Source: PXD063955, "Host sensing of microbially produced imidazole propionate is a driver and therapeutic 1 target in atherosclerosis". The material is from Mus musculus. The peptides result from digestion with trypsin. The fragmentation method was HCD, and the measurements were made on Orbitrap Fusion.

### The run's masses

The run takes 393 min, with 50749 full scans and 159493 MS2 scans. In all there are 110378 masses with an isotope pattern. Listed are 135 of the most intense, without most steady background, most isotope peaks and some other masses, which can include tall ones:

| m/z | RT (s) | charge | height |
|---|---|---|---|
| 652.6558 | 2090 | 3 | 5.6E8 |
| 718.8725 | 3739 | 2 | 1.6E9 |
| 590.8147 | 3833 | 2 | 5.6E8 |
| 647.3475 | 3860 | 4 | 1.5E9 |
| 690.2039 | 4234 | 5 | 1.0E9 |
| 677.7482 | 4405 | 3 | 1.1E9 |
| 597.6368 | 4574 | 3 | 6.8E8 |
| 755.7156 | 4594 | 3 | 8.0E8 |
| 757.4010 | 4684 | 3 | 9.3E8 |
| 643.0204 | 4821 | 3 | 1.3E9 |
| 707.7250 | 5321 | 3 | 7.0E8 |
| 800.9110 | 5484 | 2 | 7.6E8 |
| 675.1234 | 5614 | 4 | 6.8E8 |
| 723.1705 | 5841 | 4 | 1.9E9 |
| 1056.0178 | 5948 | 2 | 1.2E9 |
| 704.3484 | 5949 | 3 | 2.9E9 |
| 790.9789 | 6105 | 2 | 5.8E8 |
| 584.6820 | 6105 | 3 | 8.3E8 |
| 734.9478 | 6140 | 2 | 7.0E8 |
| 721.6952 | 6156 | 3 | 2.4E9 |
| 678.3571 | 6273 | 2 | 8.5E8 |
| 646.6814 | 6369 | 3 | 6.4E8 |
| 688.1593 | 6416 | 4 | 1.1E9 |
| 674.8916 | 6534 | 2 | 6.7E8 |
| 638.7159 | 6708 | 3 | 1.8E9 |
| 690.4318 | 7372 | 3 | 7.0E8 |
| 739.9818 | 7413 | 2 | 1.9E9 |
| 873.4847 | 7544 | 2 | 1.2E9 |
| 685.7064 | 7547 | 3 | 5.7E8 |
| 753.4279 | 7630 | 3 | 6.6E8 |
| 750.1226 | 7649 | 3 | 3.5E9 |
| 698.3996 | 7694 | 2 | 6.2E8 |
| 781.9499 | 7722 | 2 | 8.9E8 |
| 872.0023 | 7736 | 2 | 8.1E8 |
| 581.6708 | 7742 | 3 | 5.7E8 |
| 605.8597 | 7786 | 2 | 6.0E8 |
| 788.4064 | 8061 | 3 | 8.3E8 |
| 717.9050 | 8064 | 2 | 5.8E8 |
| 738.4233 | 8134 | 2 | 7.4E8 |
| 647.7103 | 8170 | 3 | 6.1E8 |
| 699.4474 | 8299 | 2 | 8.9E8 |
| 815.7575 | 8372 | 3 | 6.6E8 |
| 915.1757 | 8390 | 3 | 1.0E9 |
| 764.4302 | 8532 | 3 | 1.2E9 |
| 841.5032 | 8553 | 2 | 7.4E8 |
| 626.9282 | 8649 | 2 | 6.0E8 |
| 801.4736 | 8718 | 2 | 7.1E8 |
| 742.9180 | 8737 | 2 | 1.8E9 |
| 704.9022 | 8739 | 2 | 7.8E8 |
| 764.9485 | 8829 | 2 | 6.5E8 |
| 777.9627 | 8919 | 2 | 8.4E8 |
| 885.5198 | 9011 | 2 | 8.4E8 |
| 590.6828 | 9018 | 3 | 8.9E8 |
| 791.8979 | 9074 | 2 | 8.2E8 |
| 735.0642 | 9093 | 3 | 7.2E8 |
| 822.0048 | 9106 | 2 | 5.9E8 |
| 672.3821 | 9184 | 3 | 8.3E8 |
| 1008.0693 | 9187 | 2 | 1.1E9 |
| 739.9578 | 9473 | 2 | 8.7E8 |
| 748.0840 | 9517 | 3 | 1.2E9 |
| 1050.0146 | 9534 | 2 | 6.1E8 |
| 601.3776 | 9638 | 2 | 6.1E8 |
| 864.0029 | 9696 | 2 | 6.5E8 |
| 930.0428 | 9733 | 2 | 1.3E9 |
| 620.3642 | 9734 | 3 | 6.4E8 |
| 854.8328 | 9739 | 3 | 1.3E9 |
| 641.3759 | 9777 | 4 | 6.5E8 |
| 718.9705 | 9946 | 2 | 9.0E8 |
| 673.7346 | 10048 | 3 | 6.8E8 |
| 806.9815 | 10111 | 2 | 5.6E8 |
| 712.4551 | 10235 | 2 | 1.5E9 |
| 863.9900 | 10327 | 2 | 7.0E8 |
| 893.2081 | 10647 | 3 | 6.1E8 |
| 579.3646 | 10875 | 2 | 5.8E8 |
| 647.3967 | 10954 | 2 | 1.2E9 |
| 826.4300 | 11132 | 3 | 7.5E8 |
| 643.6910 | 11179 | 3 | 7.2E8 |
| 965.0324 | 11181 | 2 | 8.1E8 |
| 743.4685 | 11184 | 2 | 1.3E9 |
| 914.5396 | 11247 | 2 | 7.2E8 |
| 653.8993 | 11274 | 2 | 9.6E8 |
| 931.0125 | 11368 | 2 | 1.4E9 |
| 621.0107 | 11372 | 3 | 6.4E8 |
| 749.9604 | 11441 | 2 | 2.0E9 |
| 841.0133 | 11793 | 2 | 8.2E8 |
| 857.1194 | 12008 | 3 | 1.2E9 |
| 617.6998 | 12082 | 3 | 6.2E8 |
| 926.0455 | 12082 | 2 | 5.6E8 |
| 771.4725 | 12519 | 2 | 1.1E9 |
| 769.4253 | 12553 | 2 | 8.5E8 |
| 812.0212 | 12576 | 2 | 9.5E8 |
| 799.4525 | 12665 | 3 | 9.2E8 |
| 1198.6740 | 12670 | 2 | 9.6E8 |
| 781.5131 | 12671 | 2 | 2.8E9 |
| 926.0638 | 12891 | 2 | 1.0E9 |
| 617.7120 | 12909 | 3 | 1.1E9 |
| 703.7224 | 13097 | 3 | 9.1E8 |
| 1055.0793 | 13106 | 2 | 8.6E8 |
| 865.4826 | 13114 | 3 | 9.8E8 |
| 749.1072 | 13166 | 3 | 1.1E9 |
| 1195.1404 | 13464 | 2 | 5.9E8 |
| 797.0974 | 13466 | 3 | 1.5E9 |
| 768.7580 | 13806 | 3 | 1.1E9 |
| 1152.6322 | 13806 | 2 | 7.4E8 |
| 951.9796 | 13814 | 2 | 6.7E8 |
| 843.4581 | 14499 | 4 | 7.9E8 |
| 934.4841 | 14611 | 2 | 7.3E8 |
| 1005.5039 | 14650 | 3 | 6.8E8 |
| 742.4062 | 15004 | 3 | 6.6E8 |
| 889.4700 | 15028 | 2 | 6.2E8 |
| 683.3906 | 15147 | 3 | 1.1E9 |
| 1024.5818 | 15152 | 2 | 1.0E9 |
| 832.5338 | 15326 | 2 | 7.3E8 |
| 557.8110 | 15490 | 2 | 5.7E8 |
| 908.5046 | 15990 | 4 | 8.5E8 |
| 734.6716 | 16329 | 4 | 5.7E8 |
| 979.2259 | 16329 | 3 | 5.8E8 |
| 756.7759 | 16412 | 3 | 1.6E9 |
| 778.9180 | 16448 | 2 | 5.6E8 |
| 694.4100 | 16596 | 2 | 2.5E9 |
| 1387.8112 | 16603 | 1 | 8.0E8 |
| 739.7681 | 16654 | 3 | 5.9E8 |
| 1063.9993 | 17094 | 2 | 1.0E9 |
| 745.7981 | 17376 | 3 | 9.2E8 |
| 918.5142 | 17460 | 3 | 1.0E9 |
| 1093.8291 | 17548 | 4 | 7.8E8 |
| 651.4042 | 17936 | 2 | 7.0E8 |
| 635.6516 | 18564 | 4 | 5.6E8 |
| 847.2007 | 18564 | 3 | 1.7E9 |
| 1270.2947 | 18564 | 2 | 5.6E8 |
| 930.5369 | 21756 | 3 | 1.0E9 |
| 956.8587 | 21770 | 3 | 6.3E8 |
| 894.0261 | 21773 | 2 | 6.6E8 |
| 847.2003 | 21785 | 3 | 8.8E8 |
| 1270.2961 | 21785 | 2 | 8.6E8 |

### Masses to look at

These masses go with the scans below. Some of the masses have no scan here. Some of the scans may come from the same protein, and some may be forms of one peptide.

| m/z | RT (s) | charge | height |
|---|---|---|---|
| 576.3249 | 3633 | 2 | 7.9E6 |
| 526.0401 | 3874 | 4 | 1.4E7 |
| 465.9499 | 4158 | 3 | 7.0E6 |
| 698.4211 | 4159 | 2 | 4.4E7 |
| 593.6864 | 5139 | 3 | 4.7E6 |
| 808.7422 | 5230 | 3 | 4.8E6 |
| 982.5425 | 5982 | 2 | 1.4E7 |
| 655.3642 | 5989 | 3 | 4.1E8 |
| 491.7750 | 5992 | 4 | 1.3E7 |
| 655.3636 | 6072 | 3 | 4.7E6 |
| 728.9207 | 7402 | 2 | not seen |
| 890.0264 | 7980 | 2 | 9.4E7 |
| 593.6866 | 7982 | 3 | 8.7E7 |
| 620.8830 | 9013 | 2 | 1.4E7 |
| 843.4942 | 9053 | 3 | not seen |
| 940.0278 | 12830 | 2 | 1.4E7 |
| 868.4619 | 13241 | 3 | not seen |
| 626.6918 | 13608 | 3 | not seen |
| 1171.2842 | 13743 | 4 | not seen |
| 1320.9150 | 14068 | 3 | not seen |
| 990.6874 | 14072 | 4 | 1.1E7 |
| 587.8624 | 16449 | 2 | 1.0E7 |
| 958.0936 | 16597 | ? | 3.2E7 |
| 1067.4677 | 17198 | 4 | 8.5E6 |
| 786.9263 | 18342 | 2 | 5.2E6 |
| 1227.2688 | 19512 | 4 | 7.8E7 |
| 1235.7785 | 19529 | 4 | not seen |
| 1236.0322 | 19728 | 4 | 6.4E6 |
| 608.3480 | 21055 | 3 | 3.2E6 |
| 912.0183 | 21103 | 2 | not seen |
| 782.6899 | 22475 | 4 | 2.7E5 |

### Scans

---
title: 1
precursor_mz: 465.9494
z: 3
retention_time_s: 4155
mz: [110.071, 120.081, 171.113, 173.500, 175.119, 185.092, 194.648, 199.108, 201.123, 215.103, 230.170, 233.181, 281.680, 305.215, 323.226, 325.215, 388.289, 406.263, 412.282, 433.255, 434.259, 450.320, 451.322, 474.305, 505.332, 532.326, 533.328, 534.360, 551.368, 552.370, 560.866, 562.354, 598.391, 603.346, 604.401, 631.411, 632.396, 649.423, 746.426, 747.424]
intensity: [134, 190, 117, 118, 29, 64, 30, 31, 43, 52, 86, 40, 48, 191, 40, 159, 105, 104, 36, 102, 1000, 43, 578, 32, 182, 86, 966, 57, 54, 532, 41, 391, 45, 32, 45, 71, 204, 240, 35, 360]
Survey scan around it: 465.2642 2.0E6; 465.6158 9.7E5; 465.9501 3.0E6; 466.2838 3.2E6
Ions assigned:
  451.32 y1 +K(tmtpro)
  552.37 y2 +T
  649.42 y3 +P
  325.22 y3 2+
  434.26 b1 +(tmtpro)-E
  533.33 b2 +V
  632.40 b3 +V
  747.42 b4 +D
  534.36 y2-H2O
  631.41 y3-H2O
  406.26 a1
  505.33 a2
  604.40 a3
  171.11 PT-CO internal
  199.11 PT internal
  215.10 VD internal
  305.22 intact tag
Rank 1: (tmtpro)-EVVDPTK(tmtpro) (firm)

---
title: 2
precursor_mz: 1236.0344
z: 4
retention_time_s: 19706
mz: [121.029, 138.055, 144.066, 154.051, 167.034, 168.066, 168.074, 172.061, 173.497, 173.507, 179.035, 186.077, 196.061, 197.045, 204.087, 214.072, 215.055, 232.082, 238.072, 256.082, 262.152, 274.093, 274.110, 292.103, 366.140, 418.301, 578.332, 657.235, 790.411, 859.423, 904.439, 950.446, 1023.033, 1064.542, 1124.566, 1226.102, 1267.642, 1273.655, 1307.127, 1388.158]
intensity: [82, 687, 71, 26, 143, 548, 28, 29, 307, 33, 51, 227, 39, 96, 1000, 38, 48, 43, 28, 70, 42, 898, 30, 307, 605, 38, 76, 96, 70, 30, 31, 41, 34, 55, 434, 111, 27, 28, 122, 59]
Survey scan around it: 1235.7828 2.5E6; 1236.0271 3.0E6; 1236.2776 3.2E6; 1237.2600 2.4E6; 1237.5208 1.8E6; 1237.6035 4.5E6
Ions assigned:
  262.15 y2 +SR
  418.30 b1 +(tmtpro)-L
  578.33 b2 +C(cam)
  790.41 b4 +PD
  950.45 b5 +C(cam)
  1273.66 b8 +PLL
  138.06 HexNAc fragment
  144.07 HexNAc fragment
  168.07 HexNAc-2H2O
  186.08 HexNAc-H2O
  204.09 HexNAc
  274.09 NeuAc-H2O
  292.10 NeuAc
  366.14 HexHexNAc
  657.24 HexHexNAcNeuAc
  1023.03 Y0 2+
  1124.57 Y1 2+
  1226.10 Y2 2+
  1307.13 Y3 2+
  1388.16 Y4 2+
Rank 1: (tmtpro)-LC(cam)PDC(cam)PLLAPLNDSR plus an N-glycan near 2895 Da; its composition is open, taking the precursor as the M+1 isotope peak (good)

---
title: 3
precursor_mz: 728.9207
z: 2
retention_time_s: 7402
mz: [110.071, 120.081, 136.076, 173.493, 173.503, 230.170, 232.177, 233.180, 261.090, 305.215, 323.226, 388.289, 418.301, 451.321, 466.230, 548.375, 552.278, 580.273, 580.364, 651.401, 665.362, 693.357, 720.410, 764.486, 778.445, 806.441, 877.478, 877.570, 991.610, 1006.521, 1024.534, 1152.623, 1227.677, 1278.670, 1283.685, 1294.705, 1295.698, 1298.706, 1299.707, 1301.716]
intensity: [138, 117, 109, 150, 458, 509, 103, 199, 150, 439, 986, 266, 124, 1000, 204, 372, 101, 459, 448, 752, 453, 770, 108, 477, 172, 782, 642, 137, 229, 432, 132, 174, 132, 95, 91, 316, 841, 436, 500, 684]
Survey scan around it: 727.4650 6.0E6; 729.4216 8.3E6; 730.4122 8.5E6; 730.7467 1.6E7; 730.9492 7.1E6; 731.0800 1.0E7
Ions assigned:
  451.32 y1 +K(tmtpro)
  580.36 y2 +E
  651.40 y3 +A
  764.49 y4 +L
  877.57 y5 +L
  580.27 b2 +(tmtpro)-C(cam)N(deam)
  693.36 b3 +L
  806.44 b4 +L
  877.48 b5 +A
  1006.52 b6 +E
  552.28 a2
  665.36 a3
  778.45 a4
  720.41 p-NH3 2+
  305.22 intact tag
Rank 1: (tmtpro)-C(cam)N(deam)LLAEK(tmtpro) (firm)

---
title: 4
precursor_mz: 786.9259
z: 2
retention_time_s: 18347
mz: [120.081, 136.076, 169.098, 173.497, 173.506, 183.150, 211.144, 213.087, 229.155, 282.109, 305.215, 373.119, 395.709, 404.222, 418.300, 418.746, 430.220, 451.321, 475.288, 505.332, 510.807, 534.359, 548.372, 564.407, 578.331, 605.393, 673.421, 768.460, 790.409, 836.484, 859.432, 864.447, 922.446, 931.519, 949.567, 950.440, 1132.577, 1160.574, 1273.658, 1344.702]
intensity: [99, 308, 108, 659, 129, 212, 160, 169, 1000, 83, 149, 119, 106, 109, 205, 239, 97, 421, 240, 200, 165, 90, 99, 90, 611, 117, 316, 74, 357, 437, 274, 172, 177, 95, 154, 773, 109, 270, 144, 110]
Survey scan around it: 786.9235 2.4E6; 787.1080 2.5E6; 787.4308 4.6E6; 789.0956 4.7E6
Ions assigned:
  229.16 y2 +PL
  418.30 b1 +(tmtpro)-L
  578.33 b2 +C(cam)
  790.41 b4 +PD
  950.44 b5 +C(cam)
  1160.57 b7 +PL
  1273.66 b8 +L
  1344.70 b9 +A
  211.14 y2-H2O
  922.45 a5
  1132.58 a7
  373.12 C(cam)PD internal
  305.22 intact tag
Rank 1: (tmtpro)-LC(cam)PDC(cam)PLLAPL (firm)

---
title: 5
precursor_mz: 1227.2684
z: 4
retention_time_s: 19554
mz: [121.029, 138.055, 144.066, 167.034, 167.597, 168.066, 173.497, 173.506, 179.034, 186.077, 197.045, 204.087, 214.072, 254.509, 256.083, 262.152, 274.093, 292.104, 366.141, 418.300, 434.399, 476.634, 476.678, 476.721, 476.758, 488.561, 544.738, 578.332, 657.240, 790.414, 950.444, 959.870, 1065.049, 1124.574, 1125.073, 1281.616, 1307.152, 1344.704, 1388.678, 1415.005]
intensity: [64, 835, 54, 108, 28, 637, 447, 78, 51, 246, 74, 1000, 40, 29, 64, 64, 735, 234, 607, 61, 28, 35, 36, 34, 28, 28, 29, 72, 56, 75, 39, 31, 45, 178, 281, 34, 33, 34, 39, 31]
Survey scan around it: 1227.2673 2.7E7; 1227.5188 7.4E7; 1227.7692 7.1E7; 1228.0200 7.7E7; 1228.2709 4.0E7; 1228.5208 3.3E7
Ions assigned: no assignments
Rank 1: none found

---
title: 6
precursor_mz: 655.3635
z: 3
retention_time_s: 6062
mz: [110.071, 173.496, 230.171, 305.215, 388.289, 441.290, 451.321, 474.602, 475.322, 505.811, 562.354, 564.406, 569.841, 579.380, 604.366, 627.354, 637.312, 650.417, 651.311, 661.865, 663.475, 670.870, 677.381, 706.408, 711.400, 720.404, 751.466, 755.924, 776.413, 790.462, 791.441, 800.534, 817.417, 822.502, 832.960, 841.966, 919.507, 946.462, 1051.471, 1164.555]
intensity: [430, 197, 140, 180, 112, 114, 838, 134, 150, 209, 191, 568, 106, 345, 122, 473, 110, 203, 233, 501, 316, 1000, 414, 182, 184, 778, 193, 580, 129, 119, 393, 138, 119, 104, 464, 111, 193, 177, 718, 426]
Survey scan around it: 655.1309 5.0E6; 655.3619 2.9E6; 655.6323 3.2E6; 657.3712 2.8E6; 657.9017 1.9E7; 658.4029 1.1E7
Ions assigned:
  451.32 y1 +K(tmtpro)
  564.41 y2 +L
  663.48 y3 +V
  800.53 y4 +H
  475.32 b2 +(tmtpro)-AV
  604.37 b3 +E
  776.41 b5 +GD
  1051.47 b7 +C(cam)D
  1164.56 b8 +I
  651.31 b9 2+ +H
  110.07 Imm-H
  305.22 intact tag
Rank 1: (tmtpro)-AVEGDC(cam)DIHVLK(tmtpro) (firm)

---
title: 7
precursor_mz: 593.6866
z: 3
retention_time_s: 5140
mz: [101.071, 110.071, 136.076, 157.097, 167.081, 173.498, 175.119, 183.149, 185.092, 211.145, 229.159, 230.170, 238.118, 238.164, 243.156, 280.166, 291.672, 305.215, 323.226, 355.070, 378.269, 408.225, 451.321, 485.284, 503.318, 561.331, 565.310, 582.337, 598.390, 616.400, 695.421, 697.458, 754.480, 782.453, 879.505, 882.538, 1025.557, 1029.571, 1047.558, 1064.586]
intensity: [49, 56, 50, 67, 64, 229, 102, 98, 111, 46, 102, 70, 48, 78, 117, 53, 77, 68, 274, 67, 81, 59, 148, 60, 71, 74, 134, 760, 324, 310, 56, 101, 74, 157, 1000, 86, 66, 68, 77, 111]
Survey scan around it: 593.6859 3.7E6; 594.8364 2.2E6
Ions assigned:
  175.12 y1 +R
  485.28 y5
  582.34 y6 +P
  291.67 y6 2+
  695.42 y7 +I
  782.45 y8 +S
  879.51 y9 +P
  1064.59 y11 +GQ
  503.32 b2 +(tmtpro)-TP
  616.40 b3 +I
  565.31 y6-NH3
  1047.56 y11-NH3
  598.39 b3-H2O
  697.46 b4-H2O
  754.48 b5-H2O
  882.54 b6-H2O
  378.27 a1
  157.10 VG internal
  167.08 PS-H2O internal
  183.15 PI-CO internal
  185.09 PS internal
  211.15 PI internal
  408.23 PGGPV internal
  101.07 Imm-Q
  305.22 intact tag
Rank 1: (tmtpro)-TPIVGQPSIPGGPVR (firm)

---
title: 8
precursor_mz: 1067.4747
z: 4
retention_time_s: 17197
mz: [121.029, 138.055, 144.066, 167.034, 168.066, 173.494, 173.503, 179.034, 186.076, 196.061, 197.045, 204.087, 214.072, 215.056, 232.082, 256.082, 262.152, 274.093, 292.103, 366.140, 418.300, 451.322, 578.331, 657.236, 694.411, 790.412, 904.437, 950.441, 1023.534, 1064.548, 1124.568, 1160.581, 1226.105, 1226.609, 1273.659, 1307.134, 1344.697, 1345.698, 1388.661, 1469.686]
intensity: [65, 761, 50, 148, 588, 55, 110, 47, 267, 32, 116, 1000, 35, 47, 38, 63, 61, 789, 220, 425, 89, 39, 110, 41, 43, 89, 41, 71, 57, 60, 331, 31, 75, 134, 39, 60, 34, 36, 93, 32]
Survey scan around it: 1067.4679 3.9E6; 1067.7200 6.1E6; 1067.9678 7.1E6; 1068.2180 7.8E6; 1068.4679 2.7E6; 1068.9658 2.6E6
Ions assigned:
  262.15 y2 +SR
  418.30 b1 +(tmtpro)-L
  578.33 b2 +C(cam)
  790.41 b4 +PD
  950.44 b5 +C(cam)
  1160.58 b7 +PL
  1273.66 b8 +L
  1344.70 b9 +A
  138.06 HexNAc fragment
  144.07 HexNAc fragment
  168.07 HexNAc-2H2O
  186.08 HexNAc-H2O
  204.09 HexNAc
  274.09 NeuAc-H2O
  292.10 NeuAc
  366.14 HexHexNAc
  657.24 HexHexNAcNeuAc
  1124.57 Y1 2+
  1226.11 Y2 2+
  1307.13 Y3 2+
  1226.61 Y2 2+ isotope
  1345.70 b9 isotope
Rank 1: (tmtpro)-LC(cam)PDC(cam)PLLAPLNDSR plus an N-glycan near 2222 Da; its composition is open (good)

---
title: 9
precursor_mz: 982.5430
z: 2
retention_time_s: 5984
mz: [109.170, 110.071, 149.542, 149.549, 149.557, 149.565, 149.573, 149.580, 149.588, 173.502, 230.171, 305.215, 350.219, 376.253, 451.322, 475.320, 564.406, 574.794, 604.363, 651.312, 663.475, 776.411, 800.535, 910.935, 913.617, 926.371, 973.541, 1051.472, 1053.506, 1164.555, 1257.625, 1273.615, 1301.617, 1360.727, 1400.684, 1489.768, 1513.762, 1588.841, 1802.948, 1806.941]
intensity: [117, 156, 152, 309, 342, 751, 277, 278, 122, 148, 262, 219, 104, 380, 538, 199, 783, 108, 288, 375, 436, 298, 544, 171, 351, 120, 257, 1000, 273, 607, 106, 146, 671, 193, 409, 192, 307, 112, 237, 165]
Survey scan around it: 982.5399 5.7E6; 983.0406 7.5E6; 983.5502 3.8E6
Same neutral mass as scan 6, in a different charge state. Recurring here: that scan's b5, b7, b8, b9 2+, y1, y2, y3 and y4.
Ions assigned:
  451.32 y1 +K(tmtpro)
  564.41 y2 +L
  663.48 y3 +V
  800.54 y4 +H
  913.62 y5 +I
  1360.73 y9
  1489.77 y10 +E
  1588.84 y11 +V
  376.25 b1 +(tmtpro)-A
  475.32 b2 +V
  604.36 b3 +E
  776.41 b5 +GD
  1051.47 b7 +C(cam)D
  1164.56 b8 +I
  1301.62 b9 +H
  651.31 b9 2+
  1400.68 b10 +V
  1513.76 b11 +L
  1273.62 a9
  973.54 p-H2O 2+
  350.22 IHV internal
  110.07 Imm-H
  305.22 intact tag
Rank 1: (tmtpro)-AVEGDC(cam)DIHVLK(tmtpro) (firm)

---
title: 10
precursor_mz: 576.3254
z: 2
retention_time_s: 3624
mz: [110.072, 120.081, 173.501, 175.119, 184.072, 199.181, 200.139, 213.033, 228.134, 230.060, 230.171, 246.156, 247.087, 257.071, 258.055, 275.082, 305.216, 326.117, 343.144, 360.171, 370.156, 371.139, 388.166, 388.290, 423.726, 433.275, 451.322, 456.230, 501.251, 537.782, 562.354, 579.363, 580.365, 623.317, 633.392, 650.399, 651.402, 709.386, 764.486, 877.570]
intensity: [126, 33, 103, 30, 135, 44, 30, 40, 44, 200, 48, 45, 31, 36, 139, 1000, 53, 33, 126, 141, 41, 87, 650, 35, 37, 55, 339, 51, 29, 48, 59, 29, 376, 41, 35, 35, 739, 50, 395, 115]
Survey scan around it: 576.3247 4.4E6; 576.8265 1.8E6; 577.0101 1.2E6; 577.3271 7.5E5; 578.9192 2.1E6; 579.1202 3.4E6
Relative to scan 3, the neutral mass is about 305.19 Da lighter. Shared peaks include scan 3's y1, y2, y3, y4 and y5. Moved by the same mass: scan 3's b2 to 275.08, b3 to 388.17, b4 to 501.25.
Ions assigned:
  451.32 y1 +K(tmtpro)
  580.37 y2 +E
  651.40 y3 +A
  764.49 y4 +L
  877.57 y5 +L
  275.08 b2 +C(cam)N
  388.17 b3 +L
  501.25 b4 +L
  562.35 y2-H2O
  633.39 y3-H2O
  257.07 b2-H2O
  258.06 b2-NH3
  370.16 b3-H2O
  371.14 b3-NH3
  247.09 a2
  360.17 a3
  200.14 NL-CO internal
  228.13 NL internal
  305.22 intact tag
Rank 1: C(cam)NLLAEK(tmtpro) (firm)

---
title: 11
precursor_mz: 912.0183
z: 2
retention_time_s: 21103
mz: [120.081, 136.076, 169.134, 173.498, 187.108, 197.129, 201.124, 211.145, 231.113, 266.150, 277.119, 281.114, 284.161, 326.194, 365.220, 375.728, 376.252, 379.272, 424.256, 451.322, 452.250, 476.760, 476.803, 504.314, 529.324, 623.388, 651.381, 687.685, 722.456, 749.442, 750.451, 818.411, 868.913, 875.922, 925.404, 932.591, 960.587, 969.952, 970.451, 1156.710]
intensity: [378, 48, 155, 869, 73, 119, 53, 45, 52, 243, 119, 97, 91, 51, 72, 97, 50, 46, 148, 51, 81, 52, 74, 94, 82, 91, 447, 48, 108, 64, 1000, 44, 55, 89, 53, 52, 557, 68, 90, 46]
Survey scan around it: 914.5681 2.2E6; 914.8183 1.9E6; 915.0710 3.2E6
Ions assigned:
  376.25 b1 +(tmtpro)-A
  504.31 b2 +Q
  651.38 b3 +F
  750.45 b4 +V
  960.59 b6 +PL
  1156.71 b8 +PV
  277.12 y2-H2O
  623.39 a3
  722.46 a4
  932.59 a6
  169.13 VP-CO internal
  187.11 VS internal
  197.13 VP internal
  211.15 PL internal
  266.15 PVS-H2O internal
  284.16 PVS internal
  120.08 Imm-F
Rank 1: (tmtpro)-AQFVPLPVSVSVEF (good)

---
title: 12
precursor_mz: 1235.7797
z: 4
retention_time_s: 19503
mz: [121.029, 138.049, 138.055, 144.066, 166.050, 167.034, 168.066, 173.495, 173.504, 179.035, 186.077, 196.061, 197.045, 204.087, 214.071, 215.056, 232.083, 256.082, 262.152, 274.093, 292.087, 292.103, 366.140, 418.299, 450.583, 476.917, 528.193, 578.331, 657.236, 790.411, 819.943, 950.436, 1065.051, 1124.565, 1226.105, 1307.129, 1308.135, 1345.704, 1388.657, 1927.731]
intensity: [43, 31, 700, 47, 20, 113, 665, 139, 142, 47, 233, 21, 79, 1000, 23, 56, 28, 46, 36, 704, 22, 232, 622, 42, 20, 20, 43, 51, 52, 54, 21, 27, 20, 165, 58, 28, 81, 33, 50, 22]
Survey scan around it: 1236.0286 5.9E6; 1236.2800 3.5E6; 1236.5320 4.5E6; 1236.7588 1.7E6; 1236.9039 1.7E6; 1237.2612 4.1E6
Ions assigned:
  262.15 y2 +SR
  418.30 b1 +(tmtpro)-L
  578.33 b2 +C(cam)
  790.41 b4 +PD
  950.44 b5 +C(cam)
  138.06 HexNAc fragment
  144.07 HexNAc fragment
  168.07 HexNAc-2H2O
  186.08 HexNAc-H2O
  204.09 HexNAc
  274.09 NeuAc-H2O
  292.10 NeuAc
  366.14 HexHexNAc
  528.19 Hex2HexNAc
  657.24 HexHexNAcNeuAc
  1124.57 Y1 2+
  1226.11 Y2 2+
  1307.13 Y3 2+
Rank 1: (tmtpro)-LC(cam)PDC(cam)PLLAPLNDSR plus an N-glycan near 2895 Da; its composition is open (good)

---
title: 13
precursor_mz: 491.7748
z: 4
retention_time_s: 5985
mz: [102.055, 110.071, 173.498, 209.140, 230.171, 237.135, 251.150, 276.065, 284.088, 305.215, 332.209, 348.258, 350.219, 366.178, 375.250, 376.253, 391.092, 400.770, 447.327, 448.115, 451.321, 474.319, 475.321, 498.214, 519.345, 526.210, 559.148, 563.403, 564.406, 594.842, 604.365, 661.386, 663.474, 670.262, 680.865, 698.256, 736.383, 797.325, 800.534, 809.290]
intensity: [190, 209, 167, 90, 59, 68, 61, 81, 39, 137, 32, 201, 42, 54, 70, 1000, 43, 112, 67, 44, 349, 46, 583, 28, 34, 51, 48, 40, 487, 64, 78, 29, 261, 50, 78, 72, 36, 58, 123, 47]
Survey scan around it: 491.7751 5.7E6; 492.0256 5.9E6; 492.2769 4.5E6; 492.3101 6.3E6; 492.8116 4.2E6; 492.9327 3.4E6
Same neutral mass as scan 9, at another charge and at about the same time. Shared peaks include scan 9's b1, b2, b3, y1, y2, y3 and y4.
Ions assigned:
  451.32 y1 +K(tmtpro)
  564.41 y2 +L
  663.47 y3 +V
  800.53 y4 +H
  400.77 y4 2+
  594.84 y7 2+ +C(cam)DI
  680.87 y9 2+ +GD
  376.25 b1 +(tmtpro)-A
  475.32 b2 +V
  604.37 b3 +E
  661.39 b4 +G
  736.38 y10-H2O 2+
  348.26 a1
  447.33 a2
  209.14 HV-CO internal
  237.14 HV internal
  251.15 IH internal
  276.07 DC(cam) internal
  350.22 IHV internal
  366.18 DIH internal
  391.09 DC(cam)D internal
  448.12 GDC(cam)D internal
  526.21 C(cam)DIH internal
  102.06 Imm-E
  110.07 Imm-H
  305.22 intact tag
Rank 1: (tmtpro)-AVEGDC(cam)DIHVLK(tmtpro) (firm)

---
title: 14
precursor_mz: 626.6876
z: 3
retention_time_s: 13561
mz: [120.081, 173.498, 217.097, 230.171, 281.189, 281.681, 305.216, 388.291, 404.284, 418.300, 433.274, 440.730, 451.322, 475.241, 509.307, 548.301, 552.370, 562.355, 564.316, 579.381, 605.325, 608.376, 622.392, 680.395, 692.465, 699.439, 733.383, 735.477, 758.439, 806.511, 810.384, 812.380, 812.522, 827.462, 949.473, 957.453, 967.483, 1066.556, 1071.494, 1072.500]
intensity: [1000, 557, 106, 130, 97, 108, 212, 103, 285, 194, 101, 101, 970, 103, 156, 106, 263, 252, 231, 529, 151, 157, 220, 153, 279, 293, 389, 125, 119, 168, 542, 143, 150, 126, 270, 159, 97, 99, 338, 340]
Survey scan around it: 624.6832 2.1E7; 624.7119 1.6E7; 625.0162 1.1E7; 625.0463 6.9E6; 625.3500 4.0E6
Ions assigned:
  451.32 y1 +K(tmtpro)
  552.37 y2 +T
  699.44 y3 +F
  812.52 y4 +L
  433.27 b1 +(tmtpro)-Q
  548.30 b2 +D
  605.33 b3 +G
  733.38 b4 +Q
  967.48 b6 +FS
  1066.56 b7 +V
  949.47 b6-H2O
  120.08 Imm-F
  305.22 intact tag
Rank 1: (tmtpro)-QDGQFSVLFTK(tmtpro) (good)

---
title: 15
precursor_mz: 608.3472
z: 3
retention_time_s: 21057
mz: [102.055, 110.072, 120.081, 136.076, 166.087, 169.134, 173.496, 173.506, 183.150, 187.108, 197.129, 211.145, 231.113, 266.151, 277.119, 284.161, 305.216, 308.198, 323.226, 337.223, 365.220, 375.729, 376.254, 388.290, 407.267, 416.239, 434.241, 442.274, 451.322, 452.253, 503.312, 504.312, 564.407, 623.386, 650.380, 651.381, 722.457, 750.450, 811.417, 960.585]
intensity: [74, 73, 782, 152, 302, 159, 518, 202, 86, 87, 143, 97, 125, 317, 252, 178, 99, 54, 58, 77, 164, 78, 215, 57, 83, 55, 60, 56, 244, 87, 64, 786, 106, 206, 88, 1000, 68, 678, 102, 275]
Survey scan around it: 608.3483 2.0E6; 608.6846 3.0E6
The same neutral mass as scan 11, in a different charge state. The peaks in common include that scan's b1, b2, b3, b4 and b6.
Ions assigned:
  166.09 y1 +F
  376.25 b1 +(tmtpro)-A
  504.31 b2 +Q
  651.38 b3 +F
  750.45 b4 +V
  960.59 b6 +PL
  277.12 y2-H2O
  623.39 a3
  722.46 a4
  169.13 VP-CO internal
  183.15 PL-CO internal
  187.11 VS internal
  197.13 VP internal
  211.15 PL internal
  266.15 PVS-H2O internal
  284.16 PVS internal
  308.20 PLP internal
  407.27 VPLP internal
  102.06 Imm-E
  120.08 Imm-F
  305.22 intact tag
Rank 1: (tmtpro)-AQFVPLPVSVSVEF (good)

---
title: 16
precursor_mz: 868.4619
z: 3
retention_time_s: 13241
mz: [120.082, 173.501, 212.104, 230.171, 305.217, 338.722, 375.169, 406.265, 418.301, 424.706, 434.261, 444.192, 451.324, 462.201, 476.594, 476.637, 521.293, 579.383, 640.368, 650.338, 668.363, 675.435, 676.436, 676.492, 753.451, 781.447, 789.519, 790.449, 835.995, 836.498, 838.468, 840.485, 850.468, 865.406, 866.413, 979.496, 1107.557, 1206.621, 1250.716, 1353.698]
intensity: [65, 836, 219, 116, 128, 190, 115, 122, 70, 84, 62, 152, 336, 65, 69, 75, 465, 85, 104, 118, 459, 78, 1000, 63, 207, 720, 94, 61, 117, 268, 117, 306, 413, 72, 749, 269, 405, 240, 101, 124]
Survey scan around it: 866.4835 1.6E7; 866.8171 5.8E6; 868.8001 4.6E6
Ions assigned:
  451.32 y1 +K(tmtpro)
  579.38 y2 +Q
  676.44 y3 +P
  338.72 y3 2+
  789.52 y4 +I
  1250.72 y8
  434.26 b1 +(tmtpro)-E
  650.34 b3 +TD
  866.41 b5 +TD
  979.50 b6 +I
  1107.56 b7 +Q
  1206.62 b8 +V
  1353.70 b9 +F
  406.27 a1
  212.10 PN internal
  375.17 PNY internal
  462.20 PNYS internal
  120.08 Imm-F
  305.22 intact tag
Rank 1: (tmtpro)-ETDTDIQVFPNYSIPQK(tmtpro) (good)

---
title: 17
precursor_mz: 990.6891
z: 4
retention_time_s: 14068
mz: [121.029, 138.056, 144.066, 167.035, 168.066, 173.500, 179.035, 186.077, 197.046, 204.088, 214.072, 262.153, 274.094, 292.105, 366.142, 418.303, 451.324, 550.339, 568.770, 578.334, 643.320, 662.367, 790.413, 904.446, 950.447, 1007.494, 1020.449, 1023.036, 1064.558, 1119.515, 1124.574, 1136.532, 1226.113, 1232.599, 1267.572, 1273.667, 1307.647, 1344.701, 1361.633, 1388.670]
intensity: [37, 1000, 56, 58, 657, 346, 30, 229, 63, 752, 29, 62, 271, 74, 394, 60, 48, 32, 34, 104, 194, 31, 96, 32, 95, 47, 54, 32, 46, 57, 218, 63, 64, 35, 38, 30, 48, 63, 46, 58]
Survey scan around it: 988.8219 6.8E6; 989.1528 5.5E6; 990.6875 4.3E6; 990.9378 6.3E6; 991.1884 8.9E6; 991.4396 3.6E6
Ions assigned:
  262.15 y2 +SR
  418.30 b1 +(tmtpro)-L
  578.33 b2 +C(cam)
  790.41 b4 +PD
  950.45 b5 +C(cam)
  1273.67 b8 +PLL
  1344.70 b9 +A
  550.34 a2
  138.06 HexNAc fragment
  144.07 HexNAc fragment
  168.07 HexNAc-2H2O
  186.08 HexNAc-H2O
  204.09 HexNAc
  274.09 NeuAc-H2O
  292.11 NeuAc
  366.14 HexHexNAc
  1023.04 Y0 2+
  1124.57 Y1 2+
  1226.11 Y2 2+
Rank 1: (tmtpro)-LC(cam)PDC(cam)PLLAPLN(HexNAc4Hex5NeuAc1)DSR via the M+1 peak (good)

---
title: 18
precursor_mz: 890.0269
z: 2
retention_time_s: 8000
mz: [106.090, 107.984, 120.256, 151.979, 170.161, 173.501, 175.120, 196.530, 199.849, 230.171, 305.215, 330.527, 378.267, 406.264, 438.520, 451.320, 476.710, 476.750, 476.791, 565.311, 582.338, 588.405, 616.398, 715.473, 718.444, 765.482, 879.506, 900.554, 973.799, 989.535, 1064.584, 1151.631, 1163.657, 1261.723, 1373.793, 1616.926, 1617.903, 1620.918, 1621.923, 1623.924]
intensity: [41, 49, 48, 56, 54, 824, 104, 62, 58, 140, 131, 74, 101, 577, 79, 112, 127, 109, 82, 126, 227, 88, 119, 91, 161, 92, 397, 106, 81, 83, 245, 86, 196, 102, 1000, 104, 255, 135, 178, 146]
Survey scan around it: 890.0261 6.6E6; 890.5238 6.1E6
The same neutral mass as scan 7, in a different charge state, but 48 min later. Shared peaks include scan 7's b3, y1, y6, y9 and y11.
Ions assigned:
  175.12 y1 +R
  582.34 y6
  879.51 y9 +PSI
  1064.58 y11 +GQ
  1163.66 y12 +V
  1373.79 y14 +PI
  406.26 b1 +(tmtpro)-T
  616.40 b3 +PI
  715.47 b4 +V
  900.55 b6 +GQ
  565.31 y6-NH3
  378.27 a1
  588.41 a3
  305.22 intact tag
Rank 1: (tmtpro)-TPIVGQPSIPGGPVR (good)

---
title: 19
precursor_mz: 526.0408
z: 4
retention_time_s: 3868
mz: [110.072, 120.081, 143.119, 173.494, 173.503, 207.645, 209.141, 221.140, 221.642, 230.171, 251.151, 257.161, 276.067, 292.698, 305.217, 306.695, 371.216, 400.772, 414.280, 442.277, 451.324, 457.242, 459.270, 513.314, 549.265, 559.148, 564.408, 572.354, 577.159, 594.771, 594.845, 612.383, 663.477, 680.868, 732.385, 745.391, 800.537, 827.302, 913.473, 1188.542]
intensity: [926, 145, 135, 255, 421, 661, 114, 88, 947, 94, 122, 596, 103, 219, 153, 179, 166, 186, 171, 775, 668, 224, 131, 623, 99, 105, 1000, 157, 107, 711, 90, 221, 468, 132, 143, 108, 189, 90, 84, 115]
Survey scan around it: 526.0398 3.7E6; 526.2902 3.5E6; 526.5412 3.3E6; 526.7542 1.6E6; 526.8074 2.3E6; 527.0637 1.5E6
Compared with scan 9, this peptide measures about 137.06 Da heavier. Shared peaks include that scan's y1, y2, y3 and y4. Moved by the same mass: scan 9's b1 to 513.31 (b2 here), b2 to 612.38 (b3 here), b5 to 913.47 (b6 here), b7 to 1188.54 (b8 here).
Ions assigned:
  451.32 y1 +K(tmtpro)
  564.41 y2 +L
  663.48 y3 +V
  800.54 y4 +H
  400.77 y4 2+
  594.85 y7 2+ +C(cam)DI
  680.87 y9 2+ +GD
  745.39 y10 2+ +E
  442.28 b1 +(tmtpro)-H
  221.64 b1 2+
  513.31 b2 +A
  257.16 b2 2+
  612.38 b3 +V
  306.70 b3 2+
  371.22 b4 2+ +E
  913.47 b6 +GD
  457.24 b6 2+
  1188.54 b8 +C(cam)D
  594.77 b8 2+
  414.28 a1
  251.15 IH internal
  276.07 DC(cam) internal
  110.07 Imm-H
  305.22 intact tag
Rank 1: (tmtpro)-HAVEGDC(cam)DIHVLK(tmtpro) (firm)

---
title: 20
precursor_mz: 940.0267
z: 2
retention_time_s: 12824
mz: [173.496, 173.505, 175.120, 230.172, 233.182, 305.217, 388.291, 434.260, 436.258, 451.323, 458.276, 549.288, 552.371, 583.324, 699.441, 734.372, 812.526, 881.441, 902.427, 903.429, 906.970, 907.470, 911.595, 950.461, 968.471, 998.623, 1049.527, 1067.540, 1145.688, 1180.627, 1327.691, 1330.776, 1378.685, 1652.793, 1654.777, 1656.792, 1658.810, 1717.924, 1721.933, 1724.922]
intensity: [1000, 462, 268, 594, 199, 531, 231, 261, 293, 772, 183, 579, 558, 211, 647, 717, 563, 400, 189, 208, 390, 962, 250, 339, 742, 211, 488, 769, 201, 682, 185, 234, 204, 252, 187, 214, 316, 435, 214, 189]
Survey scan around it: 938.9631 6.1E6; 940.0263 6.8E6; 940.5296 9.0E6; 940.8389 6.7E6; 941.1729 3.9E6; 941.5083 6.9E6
Against scan 14, this peptide measures about 1.00 Da heavier. Recurring here: scan 14's y1, y2, y3 and y4. Shifted by that mass: that scan's b2 to 549.29, b4 to 734.37, b6 to 968.47, b7 to 1067.54.
Ions assigned:
  451.32 y1 +K(tmtpro)
  552.37 y2 +T
  699.44 y3 +F
  812.53 y4 +L
  911.60 y5 +V
  998.62 y6 +S
  1145.69 y7 +F
  1330.78 y9 +GQ
  434.26 b1 +(tmtpro)-Q(deam)
  549.29 b2 +D
  734.37 b4 +GQ
  881.44 b5 +F
  968.47 b6 +S
  1067.54 b7 +V
  1180.63 b8 +L
  1327.69 b9 +F
  950.46 b6-H2O
  1049.53 b7-H2O
  305.22 intact tag
Rank 1: (tmtpro)-Q(deam)DGQFSVLFTK(tmtpro) (firm)

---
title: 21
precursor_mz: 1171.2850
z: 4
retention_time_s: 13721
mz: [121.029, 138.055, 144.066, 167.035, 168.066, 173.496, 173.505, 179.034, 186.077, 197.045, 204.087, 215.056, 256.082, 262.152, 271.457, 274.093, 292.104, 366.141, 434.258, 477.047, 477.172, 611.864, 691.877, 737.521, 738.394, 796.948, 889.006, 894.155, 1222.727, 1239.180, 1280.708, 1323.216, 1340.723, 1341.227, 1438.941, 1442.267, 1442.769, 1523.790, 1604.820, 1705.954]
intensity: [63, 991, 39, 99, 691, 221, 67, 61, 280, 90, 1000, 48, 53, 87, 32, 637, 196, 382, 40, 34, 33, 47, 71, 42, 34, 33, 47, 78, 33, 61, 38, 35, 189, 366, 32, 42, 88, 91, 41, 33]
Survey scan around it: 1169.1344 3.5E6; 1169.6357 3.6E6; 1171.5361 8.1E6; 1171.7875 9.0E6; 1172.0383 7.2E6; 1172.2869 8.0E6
Ions assigned:
  262.15 y2 +SR
  737.52 b1 +(tmtpro)-K(tmtpro)
  1222.73 b5
  611.86 b5 2+
  691.88 b6 2+ +C(cam)
  796.95 b8 2+ +PL
  1705.95 b9 +L
  889.01 b10 2+ +A
  138.06 HexNAc fragment
  144.07 HexNAc fragment
  168.07 HexNAc-2H2O
  186.08 HexNAc-H2O
  204.09 HexNAc
  274.09 NeuAc-H2O
  292.10 NeuAc
  366.14 HexHexNAc
  894.16 Y1 3+
  1239.18 Y0 2+
  1340.72 Y1 2+
  1442.27 Y2 2+
  1341.23 Y1 2+ isotope
  1442.77 Y2 2+ isotope
Rank 1: (tmtpro)-K(tmtpro)LC(cam)PDC(cam)PLLAPLN(HexNAc4Hex5NeuAc2)DSR (good)

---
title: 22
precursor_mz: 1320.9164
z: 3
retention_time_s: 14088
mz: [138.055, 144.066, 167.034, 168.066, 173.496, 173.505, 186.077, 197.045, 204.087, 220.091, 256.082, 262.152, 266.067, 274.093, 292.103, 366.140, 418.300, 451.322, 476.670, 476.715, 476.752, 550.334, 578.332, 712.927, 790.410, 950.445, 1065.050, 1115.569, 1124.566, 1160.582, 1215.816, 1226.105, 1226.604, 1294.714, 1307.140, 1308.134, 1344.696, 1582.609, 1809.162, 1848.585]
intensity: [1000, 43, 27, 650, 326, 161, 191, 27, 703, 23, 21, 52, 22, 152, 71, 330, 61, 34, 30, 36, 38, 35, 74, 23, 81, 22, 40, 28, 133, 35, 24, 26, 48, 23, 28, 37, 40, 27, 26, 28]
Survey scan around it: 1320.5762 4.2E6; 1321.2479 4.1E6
Ions assigned:
  262.15 y2 +SR
  418.30 b1 +(tmtpro)-L
  578.33 b2 +C(cam)
  790.41 b4 +PD
  950.45 b5 +C(cam)
  1160.58 b7 +PL
  1344.70 b9 +LA
  550.33 a2
  138.06 HexNAc fragment
  144.07 HexNAc fragment
  168.07 HexNAc-2H2O
  186.08 HexNAc-H2O
  204.09 HexNAc
  274.09 NeuAc-H2O
  292.10 NeuAc
  366.14 HexHexNAc
  1124.57 Y1 2+
  1226.11 Y2 2+
  1307.14 Y3 2+
  1226.60 Y2 2+ isotope
Rank 1: (tmtpro)-LC(cam)PDC(cam)PLLAPLN(HexNAc4Hex5NeuAc1)DSR via the M+2 peak (good)

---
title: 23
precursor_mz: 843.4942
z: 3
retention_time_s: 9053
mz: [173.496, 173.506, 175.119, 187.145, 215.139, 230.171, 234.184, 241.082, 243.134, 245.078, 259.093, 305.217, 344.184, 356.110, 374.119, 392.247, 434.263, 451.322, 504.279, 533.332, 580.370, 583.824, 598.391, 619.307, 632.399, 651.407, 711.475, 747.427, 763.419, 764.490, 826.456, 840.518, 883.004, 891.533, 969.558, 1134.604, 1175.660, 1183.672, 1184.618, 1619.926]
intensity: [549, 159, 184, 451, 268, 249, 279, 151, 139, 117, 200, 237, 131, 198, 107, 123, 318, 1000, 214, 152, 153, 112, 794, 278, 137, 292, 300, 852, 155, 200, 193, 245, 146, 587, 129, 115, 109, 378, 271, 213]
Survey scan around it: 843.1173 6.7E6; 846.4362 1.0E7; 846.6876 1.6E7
Relative to scan 1, this peptide measures about 1132.63 Da heavier. Recurring here: scan 1's b1, b2, b3, b4 and y1. Shifted by that mass, divided by the ion's charge: that scan's y3 2+ to 891.53 (y10 2+ here).
Ions assigned:
  451.32 y1 +K(tmtpro)
  580.37 y2 +E
  651.41 y3 +A
  764.49 y4 +L
  891.53 y10 2+
  434.26 b1 +(tmtpro)-E
  533.33 b2 +V
  632.40 b3 +V
  747.43 b4 +D
  826.46 b9 2+
  883.00 b10 2+ +L
  305.22 intact tag
Rank 1: (tmtpro)-EVVDPTK(tmtpro)C(cam)NLLAEK(tmtpro) (firm)

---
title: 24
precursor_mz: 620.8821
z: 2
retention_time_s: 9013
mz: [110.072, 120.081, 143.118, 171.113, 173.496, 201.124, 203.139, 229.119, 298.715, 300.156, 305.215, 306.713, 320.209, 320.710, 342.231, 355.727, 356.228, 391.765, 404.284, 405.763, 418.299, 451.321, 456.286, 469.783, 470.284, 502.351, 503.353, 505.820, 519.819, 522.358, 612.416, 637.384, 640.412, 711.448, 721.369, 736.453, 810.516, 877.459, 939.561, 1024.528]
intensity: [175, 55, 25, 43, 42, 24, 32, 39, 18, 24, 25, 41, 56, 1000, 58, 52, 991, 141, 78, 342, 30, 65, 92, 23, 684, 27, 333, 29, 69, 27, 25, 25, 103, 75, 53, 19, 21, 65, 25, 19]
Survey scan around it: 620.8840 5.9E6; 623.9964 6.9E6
Ions assigned:
  203.14 y2 +AL
  404.28 b1 +(tmtpro)-V
  503.35 b2 +V
  640.41 b3 +H
  711.45 b4 +A
  356.23 b4 2+
  810.52 b5 +V
  405.76 b5 2+
  939.56 b6 +E
  470.28 b6 2+
  519.82 b7 2+ +V
  612.42 a3
  143.12 AV-CO internal
  171.11 AV internal
  201.12 VE-CO internal
  229.12 VE internal
  300.16 AVE internal
  110.07 Imm-H
  305.22 intact tag
Rank 1: (tmtpro)-VVHAVEVAL (firm)

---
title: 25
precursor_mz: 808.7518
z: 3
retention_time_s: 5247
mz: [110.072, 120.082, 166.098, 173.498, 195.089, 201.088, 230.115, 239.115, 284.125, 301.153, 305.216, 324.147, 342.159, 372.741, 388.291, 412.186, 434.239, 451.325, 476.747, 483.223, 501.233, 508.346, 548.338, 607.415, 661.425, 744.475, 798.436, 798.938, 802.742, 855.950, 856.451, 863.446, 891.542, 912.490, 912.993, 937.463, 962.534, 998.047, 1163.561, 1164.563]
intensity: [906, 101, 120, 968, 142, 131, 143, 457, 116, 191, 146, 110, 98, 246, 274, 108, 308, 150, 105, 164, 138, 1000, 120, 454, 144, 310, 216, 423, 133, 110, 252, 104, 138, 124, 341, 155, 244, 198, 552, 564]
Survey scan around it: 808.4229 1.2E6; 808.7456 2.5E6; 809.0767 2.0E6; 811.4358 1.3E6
Ions assigned:
  451.33 y1 +K(tmtpro)
  508.35 y2 +G
  607.42 y3 +V
  744.48 y4 +H
  372.74 y4 2+
  891.54 y5 +F
  239.12 b2 +HT
  802.74 p-H2O 3+
  110.07 Imm-H
  120.08 Imm-F
  305.22 intact tag
Rank 1: HTFSGVASVESSSGEAFHVGK(tmtpro) (good)

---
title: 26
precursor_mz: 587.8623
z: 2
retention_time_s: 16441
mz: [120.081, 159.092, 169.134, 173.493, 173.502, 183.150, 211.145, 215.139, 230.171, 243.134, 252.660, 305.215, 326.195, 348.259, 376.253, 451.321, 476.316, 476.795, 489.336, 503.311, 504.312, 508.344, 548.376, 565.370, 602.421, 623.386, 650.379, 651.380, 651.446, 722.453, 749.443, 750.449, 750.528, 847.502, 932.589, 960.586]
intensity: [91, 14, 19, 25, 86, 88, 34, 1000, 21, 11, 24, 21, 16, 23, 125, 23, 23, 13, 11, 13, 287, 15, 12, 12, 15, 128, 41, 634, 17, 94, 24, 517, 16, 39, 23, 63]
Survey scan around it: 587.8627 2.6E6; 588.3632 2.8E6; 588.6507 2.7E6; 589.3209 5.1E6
Relative to scan 15, the neutral mass is about 648.31 Da lighter. The peaks in common include that scan's b1, b2, b3, b4 and b6.
Ions assigned:
  215.14 y2 +PV
  376.25 b1 +(tmtpro)-A
  504.31 b2 +Q
  651.38 b3 +F
  750.45 b4 +V
  847.50 b5 +P
  960.59 b6 +L
  348.26 a1
  476.32 a2
  623.39 a3
  722.45 a4
  932.59 a6
  183.15 PL-CO internal
  211.15 PL internal
  120.08 Imm-F
  305.22 intact tag
Rank 1: (tmtpro)-AQFVPLPV (firm)

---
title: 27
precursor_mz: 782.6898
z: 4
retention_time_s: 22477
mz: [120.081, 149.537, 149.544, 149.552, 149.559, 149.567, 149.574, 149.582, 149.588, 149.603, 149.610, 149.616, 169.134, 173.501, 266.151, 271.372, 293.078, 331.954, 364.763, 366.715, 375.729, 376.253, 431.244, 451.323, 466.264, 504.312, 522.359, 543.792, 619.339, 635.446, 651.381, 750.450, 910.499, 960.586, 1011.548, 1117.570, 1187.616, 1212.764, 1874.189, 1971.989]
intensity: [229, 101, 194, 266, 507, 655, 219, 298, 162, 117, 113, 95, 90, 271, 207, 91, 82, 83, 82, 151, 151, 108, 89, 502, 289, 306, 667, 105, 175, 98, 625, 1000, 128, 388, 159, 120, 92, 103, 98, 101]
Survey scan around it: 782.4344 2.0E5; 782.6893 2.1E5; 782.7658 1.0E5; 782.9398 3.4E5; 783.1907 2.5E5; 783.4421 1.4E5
Against scan 11, the neutral mass is about 1304.71 Da heavier. The peaks in common include that scan's b1, b2, b3, b4 and b6.
Ions assigned:
  451.32 y1 +K(tmtpro)
  522.36 y2 +A
  635.45 y3 +I
  910.50 y5 +DC(cam)
  1011.55 y6 +T
  376.25 b1 +(tmtpro)-A
  504.31 b2 +Q
  651.38 b3 +F
  750.45 b4 +V
  960.59 b6 +PL
  120.08 Imm-F
Rank 1: (tmtpro)-AQFVPLPVSVSVEFAVAATDC(cam)IAK(tmtpro) (good)

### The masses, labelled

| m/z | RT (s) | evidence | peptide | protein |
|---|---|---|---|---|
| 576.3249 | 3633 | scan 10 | C(cam)NLLAEK(tmtpro) | AHSG of Bos taurus, a contaminant |
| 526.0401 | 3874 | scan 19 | (tmtpro)-HAVEGDC(cam)DIHVLK(tmtpro) | AHSG of Bos taurus, a contaminant |
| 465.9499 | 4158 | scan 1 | (tmtpro)-EVVDPTK(tmtpro) | AHSG of Bos taurus, a contaminant |
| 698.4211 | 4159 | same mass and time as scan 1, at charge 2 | (tmtpro)-EVVDPTK(tmtpro) | AHSG of Bos taurus, a contaminant |
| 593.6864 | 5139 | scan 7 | (tmtpro)-TPIVGQPSIPGGPVR | AHSG of Bos taurus, a contaminant |
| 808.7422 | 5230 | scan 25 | HTFSGVASVESSSGEAFHVGK(tmtpro) | AHSG of Bos taurus, a contaminant |
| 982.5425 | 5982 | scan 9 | (tmtpro)-AVEGDC(cam)DIHVLK(tmtpro) | AHSG of Bos taurus, a contaminant |
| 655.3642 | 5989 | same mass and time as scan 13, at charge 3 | (tmtpro)-AVEGDC(cam)DIHVLK(tmtpro) | AHSG of Bos taurus, a contaminant |
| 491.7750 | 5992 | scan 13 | (tmtpro)-AVEGDC(cam)DIHVLK(tmtpro) | AHSG of Bos taurus, a contaminant |
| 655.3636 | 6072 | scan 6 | (tmtpro)-AVEGDC(cam)DIHVLK(tmtpro) | AHSG of Bos taurus, a contaminant |
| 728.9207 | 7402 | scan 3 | (tmtpro)-C(cam)N(deam)LLAEK(tmtpro) | AHSG of Bos taurus, a contaminant |
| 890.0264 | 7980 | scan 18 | (tmtpro)-TPIVGQPSIPGGPVR | AHSG of Bos taurus, a contaminant |
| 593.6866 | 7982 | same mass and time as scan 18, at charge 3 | (tmtpro)-TPIVGQPSIPGGPVR | AHSG of Bos taurus, a contaminant |
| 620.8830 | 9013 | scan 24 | (tmtpro)-VVHAVEVAL | AHSG of Bos taurus, a contaminant |
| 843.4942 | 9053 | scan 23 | (tmtpro)-EVVDPTK(tmtpro)C(cam)NLLAEK(tmtpro) | AHSG of Bos taurus, a contaminant |
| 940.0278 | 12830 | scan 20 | (tmtpro)-Q(deam)DGQFSVLFTK(tmtpro) | AHSG of Bos taurus, a contaminant |
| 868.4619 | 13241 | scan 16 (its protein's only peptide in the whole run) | (tmtpro)-ETDTDIQVFPNYSIPQK(tmtpro) | Trmt1l (rests on one peptide) |
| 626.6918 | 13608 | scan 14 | (tmtpro)-QDGQFSVLFTK(tmtpro) | AHSG of Bos taurus, a contaminant |
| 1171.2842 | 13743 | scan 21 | (tmtpro)-K(tmtpro)LC(cam)PDC(cam)PLLAPLN(HexNAc4Hex5NeuAc2)DSR | AHSG of Bos taurus, a contaminant |
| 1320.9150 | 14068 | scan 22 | (tmtpro)-LC(cam)PDC(cam)PLLAPLN(HexNAc4Hex5NeuAc1)DSR via the M+2 peak | AHSG of Bos taurus, a contaminant |
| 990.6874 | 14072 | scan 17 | (tmtpro)-LC(cam)PDC(cam)PLLAPLN(HexNAc4Hex5NeuAc1)DSR via the M+1 peak | AHSG of Bos taurus, a contaminant |
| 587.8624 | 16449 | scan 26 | (tmtpro)-AQFVPLPV | AHSG of Bos taurus, a contaminant |
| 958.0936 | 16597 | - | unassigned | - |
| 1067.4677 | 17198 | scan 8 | (tmtpro)-LC(cam)PDC(cam)PLLAPLNDSR with an N-glycan of about 2222 Da, composition not settled | AHSG of Bos taurus, a contaminant |
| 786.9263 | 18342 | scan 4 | (tmtpro)-LC(cam)PDC(cam)PLLAPL | AHSG of Bos taurus, a contaminant |
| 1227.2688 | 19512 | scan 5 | unassigned | - |
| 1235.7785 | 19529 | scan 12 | (tmtpro)-LC(cam)PDC(cam)PLLAPLNDSR with an N-glycan of about 2895 Da, composition not settled | AHSG of Bos taurus, a contaminant |
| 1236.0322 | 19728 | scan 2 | (tmtpro)-LC(cam)PDC(cam)PLLAPLNDSR with an N-glycan of about 2895 Da, composition not settled, taking the precursor as the M+1 isotope peak | AHSG of Bos taurus, a contaminant |
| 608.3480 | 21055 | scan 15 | (tmtpro)-AQFVPLPVSVSVEF | AHSG of Bos taurus, a contaminant |
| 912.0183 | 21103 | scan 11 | (tmtpro)-AQFVPLPVSVSVEF | AHSG of Bos taurus, a contaminant |
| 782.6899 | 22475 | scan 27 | (tmtpro)-AQFVPLPVSVSVEFAVAATDC(cam)IAK(tmtpro) | AHSG of Bos taurus, a contaminant |

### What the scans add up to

- Scans 1, 2, 3, 4, 6, 7, 8, 9, 10, 11, 12, 13, 14, 15, 17, 18, 19, 20, 21, 22, 23, 24, 25, 26 and 27: 15 peptides of Alpha-2-HS-glycoprotein (AHSG, P12763, Bos taurus), a common contaminant. These scans cover residues 108-131, 144-168, 188-225 and 313-348 of its 359 residues.